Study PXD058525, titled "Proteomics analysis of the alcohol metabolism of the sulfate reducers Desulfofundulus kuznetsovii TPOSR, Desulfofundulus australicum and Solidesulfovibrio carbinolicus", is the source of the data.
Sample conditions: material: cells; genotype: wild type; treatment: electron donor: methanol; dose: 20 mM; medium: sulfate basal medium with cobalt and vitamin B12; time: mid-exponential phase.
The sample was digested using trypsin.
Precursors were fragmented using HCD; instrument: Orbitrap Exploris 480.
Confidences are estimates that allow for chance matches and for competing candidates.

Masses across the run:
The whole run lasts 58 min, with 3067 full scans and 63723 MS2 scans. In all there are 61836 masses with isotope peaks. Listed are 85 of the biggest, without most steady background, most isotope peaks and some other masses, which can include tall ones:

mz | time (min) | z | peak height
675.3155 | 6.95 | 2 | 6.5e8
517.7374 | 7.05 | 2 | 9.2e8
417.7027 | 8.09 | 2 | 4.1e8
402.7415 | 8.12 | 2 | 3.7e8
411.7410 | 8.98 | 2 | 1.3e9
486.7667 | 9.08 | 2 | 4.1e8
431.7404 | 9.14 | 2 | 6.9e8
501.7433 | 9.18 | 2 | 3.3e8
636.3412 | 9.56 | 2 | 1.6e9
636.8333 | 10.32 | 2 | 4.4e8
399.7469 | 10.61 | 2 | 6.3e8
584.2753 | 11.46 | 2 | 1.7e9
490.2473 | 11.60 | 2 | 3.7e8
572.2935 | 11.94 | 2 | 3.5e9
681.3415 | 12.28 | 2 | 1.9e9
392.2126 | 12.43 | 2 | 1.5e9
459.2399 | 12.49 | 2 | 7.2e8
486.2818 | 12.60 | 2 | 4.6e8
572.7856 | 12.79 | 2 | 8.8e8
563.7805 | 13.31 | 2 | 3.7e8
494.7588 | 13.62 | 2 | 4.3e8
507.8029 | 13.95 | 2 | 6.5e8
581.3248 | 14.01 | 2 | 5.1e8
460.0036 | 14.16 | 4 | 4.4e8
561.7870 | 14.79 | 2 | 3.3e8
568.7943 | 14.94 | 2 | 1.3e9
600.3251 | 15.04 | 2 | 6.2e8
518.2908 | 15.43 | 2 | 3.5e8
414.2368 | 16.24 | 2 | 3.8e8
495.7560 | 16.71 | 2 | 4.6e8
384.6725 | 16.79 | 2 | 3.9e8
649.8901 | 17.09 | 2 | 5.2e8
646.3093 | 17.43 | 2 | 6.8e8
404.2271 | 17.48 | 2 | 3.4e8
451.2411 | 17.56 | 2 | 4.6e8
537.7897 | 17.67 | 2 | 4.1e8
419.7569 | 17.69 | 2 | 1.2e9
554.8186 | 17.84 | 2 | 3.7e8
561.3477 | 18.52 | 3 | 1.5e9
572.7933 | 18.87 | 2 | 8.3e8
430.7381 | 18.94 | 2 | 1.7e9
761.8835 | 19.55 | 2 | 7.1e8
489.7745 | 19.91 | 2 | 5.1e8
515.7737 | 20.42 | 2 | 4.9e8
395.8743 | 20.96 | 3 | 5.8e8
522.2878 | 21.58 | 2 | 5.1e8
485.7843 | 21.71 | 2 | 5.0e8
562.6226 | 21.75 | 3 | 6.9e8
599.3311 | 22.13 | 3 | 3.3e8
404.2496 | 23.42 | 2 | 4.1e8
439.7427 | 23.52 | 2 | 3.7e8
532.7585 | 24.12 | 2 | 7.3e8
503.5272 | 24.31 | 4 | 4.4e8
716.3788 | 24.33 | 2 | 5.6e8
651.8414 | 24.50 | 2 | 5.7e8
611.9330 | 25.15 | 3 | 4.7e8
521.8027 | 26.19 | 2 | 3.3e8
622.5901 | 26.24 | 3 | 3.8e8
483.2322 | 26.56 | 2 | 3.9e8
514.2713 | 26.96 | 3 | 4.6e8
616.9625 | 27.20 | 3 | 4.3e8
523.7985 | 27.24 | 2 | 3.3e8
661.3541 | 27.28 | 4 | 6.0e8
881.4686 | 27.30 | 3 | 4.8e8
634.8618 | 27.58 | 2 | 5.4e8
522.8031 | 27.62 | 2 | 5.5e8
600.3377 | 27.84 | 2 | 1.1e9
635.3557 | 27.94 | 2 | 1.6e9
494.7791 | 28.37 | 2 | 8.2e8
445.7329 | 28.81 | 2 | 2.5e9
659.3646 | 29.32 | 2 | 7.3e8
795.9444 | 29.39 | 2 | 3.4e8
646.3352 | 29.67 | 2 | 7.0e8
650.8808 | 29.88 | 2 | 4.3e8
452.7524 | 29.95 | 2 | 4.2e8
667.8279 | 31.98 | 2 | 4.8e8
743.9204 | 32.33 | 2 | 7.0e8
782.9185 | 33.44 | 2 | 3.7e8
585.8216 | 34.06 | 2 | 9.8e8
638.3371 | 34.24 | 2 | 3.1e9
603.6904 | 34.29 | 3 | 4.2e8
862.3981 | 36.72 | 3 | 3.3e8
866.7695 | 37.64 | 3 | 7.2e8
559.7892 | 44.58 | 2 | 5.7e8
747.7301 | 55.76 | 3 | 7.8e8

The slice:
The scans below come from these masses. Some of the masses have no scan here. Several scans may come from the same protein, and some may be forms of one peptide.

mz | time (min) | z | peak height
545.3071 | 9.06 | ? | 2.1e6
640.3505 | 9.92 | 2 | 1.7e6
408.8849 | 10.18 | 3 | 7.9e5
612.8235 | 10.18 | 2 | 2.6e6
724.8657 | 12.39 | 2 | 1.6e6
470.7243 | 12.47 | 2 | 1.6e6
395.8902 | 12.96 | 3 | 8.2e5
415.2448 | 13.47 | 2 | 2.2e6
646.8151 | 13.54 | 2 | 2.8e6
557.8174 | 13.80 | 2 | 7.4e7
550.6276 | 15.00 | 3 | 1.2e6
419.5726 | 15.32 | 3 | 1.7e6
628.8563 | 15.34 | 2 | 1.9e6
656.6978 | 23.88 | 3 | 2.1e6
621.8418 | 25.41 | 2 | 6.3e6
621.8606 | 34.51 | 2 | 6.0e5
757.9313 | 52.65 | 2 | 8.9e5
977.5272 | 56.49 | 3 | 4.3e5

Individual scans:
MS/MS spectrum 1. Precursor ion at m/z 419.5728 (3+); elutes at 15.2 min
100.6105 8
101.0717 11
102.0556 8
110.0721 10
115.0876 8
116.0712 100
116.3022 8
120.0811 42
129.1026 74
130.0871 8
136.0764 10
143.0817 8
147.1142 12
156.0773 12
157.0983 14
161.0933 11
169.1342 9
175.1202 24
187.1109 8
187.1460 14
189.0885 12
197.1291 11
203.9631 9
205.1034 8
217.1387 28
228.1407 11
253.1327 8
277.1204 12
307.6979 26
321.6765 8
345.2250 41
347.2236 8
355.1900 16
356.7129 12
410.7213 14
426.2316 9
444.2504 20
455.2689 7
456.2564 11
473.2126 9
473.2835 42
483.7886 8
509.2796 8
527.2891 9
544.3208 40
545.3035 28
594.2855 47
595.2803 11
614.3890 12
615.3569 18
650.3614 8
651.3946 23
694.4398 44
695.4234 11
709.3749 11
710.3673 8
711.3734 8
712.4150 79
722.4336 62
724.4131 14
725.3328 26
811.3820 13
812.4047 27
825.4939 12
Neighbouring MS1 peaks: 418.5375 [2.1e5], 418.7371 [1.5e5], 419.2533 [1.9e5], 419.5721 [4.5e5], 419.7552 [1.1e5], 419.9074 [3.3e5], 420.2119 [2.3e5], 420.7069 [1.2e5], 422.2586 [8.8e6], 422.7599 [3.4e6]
Candidates:
1) TSDKLPAAQGLR - 99%
Source protein: Sensory/regulatory protein RpfC (C3Y92_04155, A0A4P6HHJ7, Solidesulfovibrio carbinolicus)
Explained peaks:
y7	712.4150
y4	473.2835
y3	345.2250
y5	544.3208
y1	175.1202
y6	615.3569
y7^2+	356.7129
y8	825.4939
b2	189.0885
imm(Q)	101.0717
a2	161.0933
y4-17	456.2564
b5-18	527.2891
b6^2+	321.6765

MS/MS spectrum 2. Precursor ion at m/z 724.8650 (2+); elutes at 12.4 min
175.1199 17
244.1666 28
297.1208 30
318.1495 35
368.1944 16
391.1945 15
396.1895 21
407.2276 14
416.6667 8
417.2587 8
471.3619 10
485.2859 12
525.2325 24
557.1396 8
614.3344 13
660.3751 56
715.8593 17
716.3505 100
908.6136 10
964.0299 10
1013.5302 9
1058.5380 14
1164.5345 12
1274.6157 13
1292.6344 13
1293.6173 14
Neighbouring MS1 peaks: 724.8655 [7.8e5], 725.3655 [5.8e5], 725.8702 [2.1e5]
Candidates:
1) RKAEEALMESER - 99%
Source protein: Sensory/regulatory protein RpfC (C3Y92_04155, A0A4P6HHJ7, Solidesulfovibrio carbinolicus)
Explained peaks:
precursor-17^2+	716.3505
y1	175.1199
precursor-18^2+	715.8593
y3	391.1945
b9	1058.5380
b11	1274.6157
y11	1292.6344
b5	614.3344
y10	1164.5345
b4	485.2859

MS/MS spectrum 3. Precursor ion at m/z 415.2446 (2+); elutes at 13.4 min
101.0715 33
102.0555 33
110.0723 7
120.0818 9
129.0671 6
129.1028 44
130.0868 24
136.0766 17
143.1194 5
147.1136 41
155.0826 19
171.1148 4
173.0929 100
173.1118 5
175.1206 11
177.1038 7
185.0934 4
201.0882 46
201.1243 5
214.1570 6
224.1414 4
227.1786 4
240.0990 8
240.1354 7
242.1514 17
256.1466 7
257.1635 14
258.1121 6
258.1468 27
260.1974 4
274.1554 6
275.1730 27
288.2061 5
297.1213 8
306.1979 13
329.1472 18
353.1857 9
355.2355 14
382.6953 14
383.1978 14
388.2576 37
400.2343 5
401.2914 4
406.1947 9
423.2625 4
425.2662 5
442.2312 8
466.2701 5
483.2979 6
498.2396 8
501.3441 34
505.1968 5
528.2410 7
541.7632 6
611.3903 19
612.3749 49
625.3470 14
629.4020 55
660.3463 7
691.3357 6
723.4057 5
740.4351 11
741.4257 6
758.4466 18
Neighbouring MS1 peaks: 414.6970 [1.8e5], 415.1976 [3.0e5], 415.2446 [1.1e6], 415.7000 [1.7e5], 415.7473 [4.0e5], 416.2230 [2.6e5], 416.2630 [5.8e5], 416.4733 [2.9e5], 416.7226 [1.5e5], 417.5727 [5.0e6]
Candidates:
1) AEQLLQK - 95%
Source protein: Sensory/regulatory protein RpfC (C3Y92_04155, A0A4P6HHJ7, Solidesulfovibrio carbinolicus)
Explained peaks:
a2	173.0929
y5	629.4020
y5-17	612.3749
b2	201.0882
y1-18	129.1028
y1	147.1136
y3	388.2576
y4	501.3441
imm(E)	102.0555
imm(Q)	101.0715
y2-17	258.1468
y2	275.1730
y1-17	130.0868
y6	758.4466
b3	329.1472
internal QL	242.1514
y2-18	257.1635
internal QLL	355.2355
y6-18	740.4351
b4	442.2312
internal EQ-18	240.0990
internal QL-28	214.1570
internal QLLQ	483.2979
internal EQ	258.1121
y6-17	741.4257
internal LL	227.1786

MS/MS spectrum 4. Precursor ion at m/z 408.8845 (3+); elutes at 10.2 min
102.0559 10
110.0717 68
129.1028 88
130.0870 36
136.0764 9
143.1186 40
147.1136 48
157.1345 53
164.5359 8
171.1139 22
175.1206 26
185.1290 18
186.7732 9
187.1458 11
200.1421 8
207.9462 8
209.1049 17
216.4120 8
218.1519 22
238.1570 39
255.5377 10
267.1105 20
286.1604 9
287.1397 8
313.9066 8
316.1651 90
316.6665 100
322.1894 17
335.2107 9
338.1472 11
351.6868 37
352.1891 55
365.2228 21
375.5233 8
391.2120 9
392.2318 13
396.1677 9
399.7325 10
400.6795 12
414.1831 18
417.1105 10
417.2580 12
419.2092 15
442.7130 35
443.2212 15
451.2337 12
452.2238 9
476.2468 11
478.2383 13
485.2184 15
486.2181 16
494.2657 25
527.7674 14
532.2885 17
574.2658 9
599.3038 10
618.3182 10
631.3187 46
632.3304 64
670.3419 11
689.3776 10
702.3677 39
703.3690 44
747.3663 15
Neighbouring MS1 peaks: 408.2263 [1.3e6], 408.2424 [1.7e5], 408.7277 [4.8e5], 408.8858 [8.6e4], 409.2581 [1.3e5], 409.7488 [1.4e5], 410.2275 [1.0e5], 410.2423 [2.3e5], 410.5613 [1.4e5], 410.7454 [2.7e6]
Candidates:
1) AVVAHENVTER - 99%
Source protein: Sensory/regulatory protein RpfC (C3Y92_04155, A0A4P6HHJ7, Solidesulfovibrio carbinolicus)
Explained peaks:
imm(H)	110.0717
a2	143.1186
y7^2+	442.7130
y1	175.1206
b2	171.1139
y6	747.3663
y9^2+	527.7674
y8^2+	478.2383
imm(E)	102.0559
y5	618.3182
y2-17	287.1397
Likely co-fragmented peptide: LAHEFAK (2+, m/z 408.23): y1 147.1136, b2 185.1290, y2 218.1519, b3 322.1894, y3 365.2228, b4 451.2337, y4 494.2657, y5 631.3187

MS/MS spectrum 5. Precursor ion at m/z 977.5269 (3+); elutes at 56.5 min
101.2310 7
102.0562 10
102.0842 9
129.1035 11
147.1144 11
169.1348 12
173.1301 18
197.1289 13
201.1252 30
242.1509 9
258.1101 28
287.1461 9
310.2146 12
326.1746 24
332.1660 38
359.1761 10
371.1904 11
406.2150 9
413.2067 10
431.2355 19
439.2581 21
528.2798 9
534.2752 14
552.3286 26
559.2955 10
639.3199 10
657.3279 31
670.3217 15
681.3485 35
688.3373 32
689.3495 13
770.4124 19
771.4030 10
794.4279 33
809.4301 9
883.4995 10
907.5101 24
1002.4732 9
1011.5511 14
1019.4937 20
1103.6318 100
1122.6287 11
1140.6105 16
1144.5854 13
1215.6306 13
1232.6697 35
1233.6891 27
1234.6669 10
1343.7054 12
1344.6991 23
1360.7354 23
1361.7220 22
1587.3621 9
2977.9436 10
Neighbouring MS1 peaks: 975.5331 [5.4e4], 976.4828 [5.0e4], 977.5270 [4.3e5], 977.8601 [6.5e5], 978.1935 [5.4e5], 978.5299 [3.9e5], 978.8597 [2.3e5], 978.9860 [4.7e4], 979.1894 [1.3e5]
Candidates:
1) TVMVQEPFSPVELLQEPVLLFQGMAK - 99%
Source protein: Sensory/regulatory protein RpfC (C3Y92_04155, A0A4P6HHJ7, Solidesulfovibrio carbinolicus)
Explained peaks:
y10	1103.6318
b3	332.1660
y6	681.3485
y11	1232.6697
y7	794.4279
b6	688.3373
internal PFSPVE	657.3279
b2	201.1252
internal QE	258.1101
y10^2+	552.3286
y8	907.5101
internal PVE	326.1746
y12	1360.7354
internal PVEL	439.2581
b9	1019.4937
b4	431.2355
a2	173.1301
b6-18	670.3217
y5	534.2752
b11	1215.6306
internal PV	197.1289
internal PV-28	169.1348
y12-17	1343.7054
internal PVL	310.2146
y1-18	129.1035
y1	147.1144
internal SPVE	413.2067
internal MVQ	359.1761
imm(E)	102.0562
b5	559.2955
b9-17	1002.4732
y4	406.2150
internal LQ	242.1509

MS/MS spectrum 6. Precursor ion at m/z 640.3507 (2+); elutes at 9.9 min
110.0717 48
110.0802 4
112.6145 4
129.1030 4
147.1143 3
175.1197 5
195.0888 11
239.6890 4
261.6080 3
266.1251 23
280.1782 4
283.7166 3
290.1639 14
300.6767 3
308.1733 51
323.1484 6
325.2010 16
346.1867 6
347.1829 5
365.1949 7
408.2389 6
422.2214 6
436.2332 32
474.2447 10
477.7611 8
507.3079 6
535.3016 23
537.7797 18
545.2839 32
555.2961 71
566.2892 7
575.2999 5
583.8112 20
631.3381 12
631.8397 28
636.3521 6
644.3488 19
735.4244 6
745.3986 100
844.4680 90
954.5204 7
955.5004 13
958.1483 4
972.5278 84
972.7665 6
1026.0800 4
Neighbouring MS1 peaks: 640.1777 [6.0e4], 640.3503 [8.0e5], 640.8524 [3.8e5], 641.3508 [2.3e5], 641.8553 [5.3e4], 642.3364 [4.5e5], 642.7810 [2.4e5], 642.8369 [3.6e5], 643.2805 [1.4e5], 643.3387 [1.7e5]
Candidates:
1) LGHQVTVAQNGR - 99%
Source protein: Sensory/regulatory protein RpfC (C3Y92_04155, A0A4P6HHJ7, Solidesulfovibrio carbinolicus)
Explained peaks:
y7	745.3986
y8	844.4680
y9	972.5278
y10^2+	555.2961
b3	308.1733
imm(H)	110.0717
y5	545.2839
b4	436.2332
precursor-17^2+	631.8397
internal HQ	266.1251
b5	535.3016
y11^2+	583.8112
y6	644.3488
b3-18	290.1639
y9-17	955.5004
precursor-18^2+	631.3381
internal GH	195.0888
y4	474.2447
y9-18^2+	477.7611
internal HQV	365.1949
y9-18	954.5204
internal GHQ	323.1484
a4	408.2389
b6	636.3521
a5	507.3079
b7	735.4244
y3	346.1867
y11-17^2+	575.2999
y1	175.1197
a3	280.1782

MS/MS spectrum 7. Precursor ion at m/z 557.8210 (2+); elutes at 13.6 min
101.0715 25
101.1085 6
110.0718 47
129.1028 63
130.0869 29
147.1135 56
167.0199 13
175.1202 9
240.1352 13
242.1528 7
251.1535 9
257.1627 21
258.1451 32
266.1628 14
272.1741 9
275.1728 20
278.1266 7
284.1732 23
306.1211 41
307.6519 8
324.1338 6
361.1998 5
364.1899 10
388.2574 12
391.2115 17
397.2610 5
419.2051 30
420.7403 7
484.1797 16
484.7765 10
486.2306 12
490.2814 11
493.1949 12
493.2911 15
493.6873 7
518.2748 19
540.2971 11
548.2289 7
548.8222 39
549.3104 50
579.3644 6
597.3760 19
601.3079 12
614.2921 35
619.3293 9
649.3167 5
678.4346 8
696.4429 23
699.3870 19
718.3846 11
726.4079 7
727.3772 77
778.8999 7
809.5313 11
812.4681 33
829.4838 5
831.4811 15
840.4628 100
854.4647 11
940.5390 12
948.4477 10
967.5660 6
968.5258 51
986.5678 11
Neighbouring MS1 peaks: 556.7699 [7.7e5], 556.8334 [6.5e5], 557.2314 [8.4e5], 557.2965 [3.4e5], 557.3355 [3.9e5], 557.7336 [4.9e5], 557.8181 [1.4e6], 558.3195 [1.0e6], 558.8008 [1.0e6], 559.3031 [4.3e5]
Relative to scan 3, this peptide measures about 285.15 Da heavier. Shared peaks include that scan's y1, y2 and y3. Shifted by that mass: scan 3's b2 to 486.2306 (b4 here), b3 to 614.2921 (b5 here), b4 to 727.3772 (b6 here).
Candidates:
1) ERAEQLLQK - 99%
Source protein: Sensory/regulatory protein RpfC (C3Y92_04155, A0A4P6HHJ7, Solidesulfovibrio carbinolicus)
Explained peaks:
b7	840.4628
b6	727.3772
y1-18	129.1028
y1	147.1135
b8	968.5258
precursor-17^2+	549.3104
b5	614.2921
a7	812.4681
y2-17	258.1451
y1-17	130.0869
imm(Q)	101.0715
y2-18	257.1627
y2	275.1728
a6	699.3870
y8^2+	493.2911
b4	486.2306
y3	388.2574
b6^2+	364.1899
y8-17^2+	484.7765
b5^2+	307.6519
b7^2+	420.7403
internal QL	242.1528
y8-18	967.5660
imm(K)	101.1085
y7	829.4838

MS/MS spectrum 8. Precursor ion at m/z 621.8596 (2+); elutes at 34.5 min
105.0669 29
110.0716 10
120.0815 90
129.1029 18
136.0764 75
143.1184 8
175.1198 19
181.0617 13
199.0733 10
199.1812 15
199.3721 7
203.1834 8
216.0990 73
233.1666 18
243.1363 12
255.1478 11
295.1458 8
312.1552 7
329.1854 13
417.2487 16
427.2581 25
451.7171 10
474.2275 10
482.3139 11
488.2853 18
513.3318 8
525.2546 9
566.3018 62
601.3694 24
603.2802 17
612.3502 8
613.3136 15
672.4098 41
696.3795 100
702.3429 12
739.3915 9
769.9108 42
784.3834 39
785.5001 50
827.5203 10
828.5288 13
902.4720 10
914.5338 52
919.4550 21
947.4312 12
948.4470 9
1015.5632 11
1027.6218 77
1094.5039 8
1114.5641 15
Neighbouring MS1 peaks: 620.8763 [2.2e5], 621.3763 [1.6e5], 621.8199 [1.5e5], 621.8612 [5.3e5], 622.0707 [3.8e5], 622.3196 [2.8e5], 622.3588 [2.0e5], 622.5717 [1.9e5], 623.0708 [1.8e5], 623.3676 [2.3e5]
Candidates:
1) SQLELALALER - 99%
Source protein: Sensory/regulatory protein RpfC (C3Y92_04155, A0A4P6HHJ7, Solidesulfovibrio carbinolicus)
Explained peaks:
y9	1027.6218
b2	216.0990
y8	914.5338
y7	785.5001
y6	672.4098
internal LELA	427.2581
y5	601.3694
y1	175.1198
y4	488.2853
y3	417.2487
b3	329.1854
b2-17	199.0733
b3-17	312.1552

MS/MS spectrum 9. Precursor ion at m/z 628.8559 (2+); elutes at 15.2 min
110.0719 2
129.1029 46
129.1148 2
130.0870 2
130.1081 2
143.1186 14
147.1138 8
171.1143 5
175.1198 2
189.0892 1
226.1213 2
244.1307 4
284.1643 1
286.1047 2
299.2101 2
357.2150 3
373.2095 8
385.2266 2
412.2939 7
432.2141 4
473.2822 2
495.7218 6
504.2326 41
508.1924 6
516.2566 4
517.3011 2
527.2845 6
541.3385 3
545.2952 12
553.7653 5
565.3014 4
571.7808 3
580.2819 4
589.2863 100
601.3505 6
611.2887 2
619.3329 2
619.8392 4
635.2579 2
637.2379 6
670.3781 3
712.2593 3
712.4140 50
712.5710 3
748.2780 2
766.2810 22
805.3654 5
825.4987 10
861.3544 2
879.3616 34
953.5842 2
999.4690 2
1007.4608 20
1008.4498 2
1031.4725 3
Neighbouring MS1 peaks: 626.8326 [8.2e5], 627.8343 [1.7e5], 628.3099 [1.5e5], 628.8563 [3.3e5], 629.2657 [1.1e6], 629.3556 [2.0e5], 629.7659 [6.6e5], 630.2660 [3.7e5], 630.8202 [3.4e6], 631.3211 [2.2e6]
Same neutral mass as scan 1, in a different charge state and at about the same time. The peaks in common include that scan's b2, y1, y4, y7 and y8.
Candidates:
1) TSDKLPAAQGLR - 99%
Source protein: Sensory/regulatory protein RpfC (C3Y92_04155, A0A4P6HHJ7, Solidesulfovibrio carbinolicus)
Explained peaks:
y7	712.4140
b5	545.2952
y8	825.4987
b5-18	527.2845
b4	432.2141
precursor-18^2+	619.8392
imm(R)	129.1148
y1	175.1198
y9	953.5842
a5	517.3011
b3-18	286.1047
y4	473.2822
b2	189.0892

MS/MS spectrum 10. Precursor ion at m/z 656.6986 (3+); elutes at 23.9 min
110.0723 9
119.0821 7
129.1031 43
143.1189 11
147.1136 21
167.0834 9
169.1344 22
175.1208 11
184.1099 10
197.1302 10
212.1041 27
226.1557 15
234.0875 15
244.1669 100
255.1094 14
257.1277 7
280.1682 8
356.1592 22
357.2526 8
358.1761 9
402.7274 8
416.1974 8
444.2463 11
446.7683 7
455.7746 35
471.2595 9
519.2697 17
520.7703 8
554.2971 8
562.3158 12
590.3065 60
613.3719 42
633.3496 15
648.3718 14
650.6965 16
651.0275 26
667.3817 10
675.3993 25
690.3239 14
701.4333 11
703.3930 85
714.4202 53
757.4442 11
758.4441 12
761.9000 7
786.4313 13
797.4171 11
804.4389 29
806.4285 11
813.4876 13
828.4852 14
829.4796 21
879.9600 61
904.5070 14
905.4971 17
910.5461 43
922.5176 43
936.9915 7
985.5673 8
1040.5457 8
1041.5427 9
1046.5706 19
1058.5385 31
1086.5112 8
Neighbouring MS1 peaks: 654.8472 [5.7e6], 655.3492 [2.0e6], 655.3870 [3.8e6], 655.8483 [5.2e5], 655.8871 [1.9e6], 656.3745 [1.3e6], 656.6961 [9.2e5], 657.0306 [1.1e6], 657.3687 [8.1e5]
Candidates: no reliable match

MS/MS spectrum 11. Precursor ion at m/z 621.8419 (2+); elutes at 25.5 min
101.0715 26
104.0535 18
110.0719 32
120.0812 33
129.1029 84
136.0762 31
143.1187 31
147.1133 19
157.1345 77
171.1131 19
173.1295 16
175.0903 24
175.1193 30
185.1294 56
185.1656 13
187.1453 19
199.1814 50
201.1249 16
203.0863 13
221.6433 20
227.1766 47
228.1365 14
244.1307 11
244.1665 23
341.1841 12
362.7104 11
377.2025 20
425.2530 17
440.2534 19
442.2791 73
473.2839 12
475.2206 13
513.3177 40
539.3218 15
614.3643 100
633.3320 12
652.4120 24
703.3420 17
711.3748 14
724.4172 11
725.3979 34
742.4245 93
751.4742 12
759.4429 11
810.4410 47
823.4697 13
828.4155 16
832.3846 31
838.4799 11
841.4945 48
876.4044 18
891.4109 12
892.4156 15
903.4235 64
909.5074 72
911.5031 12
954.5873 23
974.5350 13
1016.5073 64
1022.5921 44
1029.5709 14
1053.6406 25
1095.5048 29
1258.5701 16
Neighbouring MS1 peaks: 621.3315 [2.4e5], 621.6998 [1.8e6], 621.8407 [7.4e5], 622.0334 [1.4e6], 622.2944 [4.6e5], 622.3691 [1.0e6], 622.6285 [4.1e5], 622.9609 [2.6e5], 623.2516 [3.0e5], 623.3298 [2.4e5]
Candidates:
1) ILLAEDDAINR - 99%
Source protein: Sensory/regulatory protein RpfC (C3Y92_04155, A0A4P6HHJ7, Solidesulfovibrio carbinolicus)
Explained peaks:
y8	903.4235
y9	1016.5073
a2	199.1814
b2	227.1766
y7	832.3846
y1	175.1193
y6	703.3420
y4	473.2839

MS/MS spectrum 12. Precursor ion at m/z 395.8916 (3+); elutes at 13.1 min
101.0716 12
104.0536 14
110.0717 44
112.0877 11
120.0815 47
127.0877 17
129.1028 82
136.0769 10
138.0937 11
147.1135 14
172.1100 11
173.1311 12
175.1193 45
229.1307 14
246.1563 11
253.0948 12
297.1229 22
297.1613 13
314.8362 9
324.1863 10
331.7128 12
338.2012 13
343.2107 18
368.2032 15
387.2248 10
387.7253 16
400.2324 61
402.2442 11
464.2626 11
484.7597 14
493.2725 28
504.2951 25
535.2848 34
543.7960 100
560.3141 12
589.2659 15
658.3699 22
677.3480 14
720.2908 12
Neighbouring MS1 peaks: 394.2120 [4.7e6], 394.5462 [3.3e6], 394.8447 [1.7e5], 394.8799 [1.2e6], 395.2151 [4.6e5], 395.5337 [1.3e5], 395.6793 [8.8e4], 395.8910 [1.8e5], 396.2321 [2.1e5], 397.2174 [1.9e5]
Candidates:
1) VTRFPGQGPAR - 99%
Source protein: Sensory/regulatory protein RpfC (C3Y92_04155, A0A4P6HHJ7, Solidesulfovibrio carbinolicus)
Explained peaks:
y10^2+	543.7960
y4	400.2324
imm(F)	120.0815
y1	175.1193
y10-17^2+	535.2848
y9^2+	493.2725
b4	504.2951
b6	658.3699
y3	343.2107
y9-17^2+	484.7597
y2-17	229.1307
imm(Q)	101.0716
a2	173.1311
y3^2+	172.1100
imm(R-17)	112.0877
y2	246.1563

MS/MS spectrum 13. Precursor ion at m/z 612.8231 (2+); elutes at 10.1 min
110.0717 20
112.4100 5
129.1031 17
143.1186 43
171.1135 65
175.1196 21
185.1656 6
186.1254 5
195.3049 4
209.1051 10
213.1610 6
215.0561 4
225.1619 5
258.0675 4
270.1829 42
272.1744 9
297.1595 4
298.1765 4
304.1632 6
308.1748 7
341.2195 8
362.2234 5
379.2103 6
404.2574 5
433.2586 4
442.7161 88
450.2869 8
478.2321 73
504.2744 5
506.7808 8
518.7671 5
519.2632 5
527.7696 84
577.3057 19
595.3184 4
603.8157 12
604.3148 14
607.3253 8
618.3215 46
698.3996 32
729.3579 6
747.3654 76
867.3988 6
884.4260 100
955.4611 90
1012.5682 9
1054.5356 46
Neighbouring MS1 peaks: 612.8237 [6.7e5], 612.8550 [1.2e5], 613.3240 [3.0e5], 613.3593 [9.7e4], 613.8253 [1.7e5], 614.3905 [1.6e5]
The same neutral mass as scan 4, at another charge and at about the same time. The peaks in common include scan 4's b2, y1, y5, y6, y7^2+, y8^2+ and y9^2+.
Candidates:
1) AVVAHENVTER - 99%
Source protein: Sensory/regulatory protein RpfC (C3Y92_04155, A0A4P6HHJ7, Solidesulfovibrio carbinolicus)
Explained peaks:
y7	884.4260
y8	955.4611
y7^2+	442.7161
y9^2+	527.7696
y6	747.3654
y8^2+	478.2321
b2	171.1135
y9	1054.5356
y5	618.3215
a2	143.1186
b3	270.1829
y1	175.1196
imm(H)	110.0717
y10^2+	577.3057
precursor-17^2+	604.3148
precursor-18^2+	603.8157
internal AH	209.1051
b4	341.2195
b6	607.3253
internal VAH	308.1748
y6-18	729.3579
y7-17	867.3988
y2	304.1632
y9-18^2+	518.7671
y4	504.2744

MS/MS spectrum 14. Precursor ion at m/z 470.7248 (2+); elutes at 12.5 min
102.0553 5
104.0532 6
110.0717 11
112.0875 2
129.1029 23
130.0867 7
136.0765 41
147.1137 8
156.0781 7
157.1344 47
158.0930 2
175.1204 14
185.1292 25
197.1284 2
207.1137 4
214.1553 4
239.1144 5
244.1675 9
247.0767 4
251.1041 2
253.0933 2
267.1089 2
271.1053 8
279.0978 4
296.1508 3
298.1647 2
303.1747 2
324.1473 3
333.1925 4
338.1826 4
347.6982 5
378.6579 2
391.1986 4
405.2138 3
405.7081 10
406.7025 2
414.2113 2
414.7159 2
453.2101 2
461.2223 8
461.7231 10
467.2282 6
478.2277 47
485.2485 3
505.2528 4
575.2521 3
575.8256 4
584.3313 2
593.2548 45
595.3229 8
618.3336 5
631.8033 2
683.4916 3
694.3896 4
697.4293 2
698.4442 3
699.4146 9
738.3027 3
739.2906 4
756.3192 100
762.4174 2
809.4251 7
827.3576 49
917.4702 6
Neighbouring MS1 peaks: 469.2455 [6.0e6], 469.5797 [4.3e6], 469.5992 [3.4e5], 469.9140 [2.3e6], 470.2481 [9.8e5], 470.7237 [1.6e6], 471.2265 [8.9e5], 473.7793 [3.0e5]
Candidates:
1) LAYDSSER - 99%
Source protein: Sensory/regulatory protein RpfC (C3Y92_04155, A0A4P6HHJ7, Solidesulfovibrio carbinolicus)
Explained peaks:
y6	756.3192
y7	827.3576
y4	478.2277
a2	157.1344
y5	593.2548
imm(Y)	136.0765
b2	185.1292
y1	175.1204
precursor-18^2+	461.7231
imm(E)	102.0553
y3	391.1986
internal YD	279.0978
y6-17	739.2906
y6-18	738.3027
internal YD-28	251.1041
imm(R-17)	112.0875
y1-17	158.0930

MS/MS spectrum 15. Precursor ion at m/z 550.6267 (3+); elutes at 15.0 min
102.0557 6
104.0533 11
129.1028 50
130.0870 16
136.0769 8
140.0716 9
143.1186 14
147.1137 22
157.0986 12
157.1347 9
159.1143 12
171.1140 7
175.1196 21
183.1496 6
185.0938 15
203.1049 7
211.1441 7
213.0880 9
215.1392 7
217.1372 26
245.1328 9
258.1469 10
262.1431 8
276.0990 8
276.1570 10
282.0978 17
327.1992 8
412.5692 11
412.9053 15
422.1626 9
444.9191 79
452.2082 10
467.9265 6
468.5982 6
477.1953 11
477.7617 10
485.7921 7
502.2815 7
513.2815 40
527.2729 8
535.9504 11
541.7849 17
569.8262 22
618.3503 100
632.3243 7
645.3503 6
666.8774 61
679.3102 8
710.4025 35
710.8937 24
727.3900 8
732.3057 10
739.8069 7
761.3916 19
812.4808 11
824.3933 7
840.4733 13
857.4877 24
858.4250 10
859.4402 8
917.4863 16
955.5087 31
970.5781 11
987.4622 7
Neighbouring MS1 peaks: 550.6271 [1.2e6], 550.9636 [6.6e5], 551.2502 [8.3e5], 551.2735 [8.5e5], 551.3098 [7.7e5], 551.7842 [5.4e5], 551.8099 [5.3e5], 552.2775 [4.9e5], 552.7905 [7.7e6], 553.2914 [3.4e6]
Candidates:
1) ETSPPLATAEGAPPRR - 99%
Source protein: Sensory/regulatory protein RpfC (C3Y92_04155, A0A4P6HHJ7, Solidesulfovibrio carbinolicus)
Explained peaks:
y12^2+	618.3503
y13^3+	444.9191
y13^2+	666.8774
y10^2+	513.2815
y14^2+	710.4025
y11^2+	569.8262
y1	175.1196
y9^2+	477.7617
b2-18	213.0880
y6^2+	327.1992
a2	203.1049
a1	102.0557

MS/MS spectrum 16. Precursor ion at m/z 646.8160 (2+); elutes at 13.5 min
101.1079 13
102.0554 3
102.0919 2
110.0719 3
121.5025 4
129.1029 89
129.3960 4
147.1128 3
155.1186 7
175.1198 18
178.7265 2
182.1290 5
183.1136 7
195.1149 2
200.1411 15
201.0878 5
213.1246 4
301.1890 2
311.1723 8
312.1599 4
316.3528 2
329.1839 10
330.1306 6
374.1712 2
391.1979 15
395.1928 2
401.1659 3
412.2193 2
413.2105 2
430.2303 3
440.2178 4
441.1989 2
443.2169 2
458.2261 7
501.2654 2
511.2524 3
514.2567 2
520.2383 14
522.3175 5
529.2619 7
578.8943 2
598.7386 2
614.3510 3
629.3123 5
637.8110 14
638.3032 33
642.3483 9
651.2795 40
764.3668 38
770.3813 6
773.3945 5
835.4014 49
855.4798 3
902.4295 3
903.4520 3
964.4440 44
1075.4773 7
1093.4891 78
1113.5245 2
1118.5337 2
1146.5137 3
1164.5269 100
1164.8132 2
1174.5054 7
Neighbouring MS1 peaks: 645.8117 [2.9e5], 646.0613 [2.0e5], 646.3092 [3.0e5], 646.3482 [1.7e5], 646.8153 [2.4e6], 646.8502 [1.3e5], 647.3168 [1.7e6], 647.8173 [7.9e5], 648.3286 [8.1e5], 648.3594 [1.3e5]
Against scan 2, the neutral mass is about 156.10 Da lighter. The peaks in common include that scan's y1, y3 and y10. Shifted by that mass: scan 2's b4 to 329.1839 (b3 here), b5 to 458.2261 (b4 here), b9 to 902.4295 (b8 here).
Candidates:
1) KAEEALMESER - 99%
Source protein: Sensory/regulatory protein RpfC (C3Y92_04155, A0A4P6HHJ7, Solidesulfovibrio carbinolicus)
Explained peaks:
y10	1164.5269
y9	1093.4891
y7	835.4014
y8	964.4440
y5	651.2795
y6	764.3668
precursor-17^2+	638.3032
y1	175.1198
y3	391.1979
b2	200.1411
y4	520.2383
precursor-18^2+	637.8110
a1	101.1079
b3	329.1839
b6	642.3483
b3-18	311.1723
b5	529.2619
b2-17	183.1136
y9-18	1075.4773
b4	458.2261
internal AEE	330.1306
b2-18	182.1290
b7	773.3945
internal AE	201.0878
b4-18	440.2178
b3-17	312.1599
a6	614.3510
imm(E)	102.0554
y10-18	1146.5137
internal AEEA	401.1659
b8	902.4295
a4	430.2303
b5-18	511.2524
internal EEAL	443.2169
b4-17	441.1989
a3	301.1890
a5	501.2654
y3-17	374.1712

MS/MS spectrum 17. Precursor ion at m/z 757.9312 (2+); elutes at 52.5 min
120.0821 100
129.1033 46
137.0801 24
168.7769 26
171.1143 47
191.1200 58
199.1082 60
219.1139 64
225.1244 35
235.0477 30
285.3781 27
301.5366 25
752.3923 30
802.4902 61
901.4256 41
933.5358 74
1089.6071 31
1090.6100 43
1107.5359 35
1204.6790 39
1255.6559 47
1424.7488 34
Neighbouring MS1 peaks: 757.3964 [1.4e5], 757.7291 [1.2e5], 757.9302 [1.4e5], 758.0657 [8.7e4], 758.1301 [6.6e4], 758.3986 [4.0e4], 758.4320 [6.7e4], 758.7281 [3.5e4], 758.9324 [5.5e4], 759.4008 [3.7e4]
Candidates:
1) TPLNGVMGMLQLLK - 90%
Source protein: Sensory/regulatory protein RpfC (C3Y92_04155, A0A4P6HHJ7, Solidesulfovibrio carbinolicus)
Explained peaks:
y8	933.5358
y7	802.4902
b2	199.1082
a2	171.1143
b12	1255.6559
y1-18	129.1033
b9	901.4256
y10	1089.6071

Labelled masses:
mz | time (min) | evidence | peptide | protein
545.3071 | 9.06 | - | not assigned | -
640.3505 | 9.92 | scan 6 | LGHQVTVAQNGR | Sensory/regulatory protein RpfC (A0A4P6HHJ7)
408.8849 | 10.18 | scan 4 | AVVAHENVTER | Sensory/regulatory protein RpfC (A0A4P6HHJ7)
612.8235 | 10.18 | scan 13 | AVVAHENVTER | Sensory/regulatory protein RpfC (A0A4P6HHJ7)
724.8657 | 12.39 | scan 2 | RKAEEALMESER | Sensory/regulatory protein RpfC (A0A4P6HHJ7)
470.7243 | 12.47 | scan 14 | LAYDSSER | Sensory/regulatory protein RpfC (A0A4P6HHJ7)
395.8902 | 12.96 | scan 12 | VTRFPGQGPAR | Sensory/regulatory protein RpfC (A0A4P6HHJ7)
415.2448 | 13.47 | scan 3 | AEQLLQK | Sensory/regulatory protein RpfC (A0A4P6HHJ7)
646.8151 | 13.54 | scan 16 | KAEEALMESER | Sensory/regulatory protein RpfC (A0A4P6HHJ7)
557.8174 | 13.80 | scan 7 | ERAEQLLQK | Sensory/regulatory protein RpfC (A0A4P6HHJ7)
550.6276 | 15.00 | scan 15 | ETSPPLATAEGAPPRR | Sensory/regulatory protein RpfC (A0A4P6HHJ7)
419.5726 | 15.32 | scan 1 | TSDKLPAAQGLR | Sensory/regulatory protein RpfC (A0A4P6HHJ7)
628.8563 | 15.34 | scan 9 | TSDKLPAAQGLR | Sensory/regulatory protein RpfC (A0A4P6HHJ7)
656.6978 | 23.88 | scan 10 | not assigned | -
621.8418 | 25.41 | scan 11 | ILLAEDDAINR | Sensory/regulatory protein RpfC (A0A4P6HHJ7)
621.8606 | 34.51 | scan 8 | SQLELALALER | Sensory/regulatory protein RpfC (A0A4P6HHJ7)
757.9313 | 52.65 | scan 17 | TPLNGVMGMLQLLK | Sensory/regulatory protein RpfC (A0A4P6HHJ7)
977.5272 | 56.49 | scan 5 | TVMVQEPFSPVELLQEPVLLFQGMAK | Sensory/regulatory protein RpfC (A0A4P6HHJ7)

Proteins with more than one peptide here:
- Scans 1, 2, 3, 4, 5, 6, 7, 8, 9, 11, 12, 13, 14, 15, 16 and 17: 14 peptides of Sensory/regulatory protein RpfC (C3Y92_04155, A0A4P6HHJ7, Solidesulfovibrio carbinolicus). These scans cover residues 2-22, 59-69, 188-199, 300-321, 355-368, 382-389, 408-433, 576-591, 594-604 and 614-625 of its 721 residues.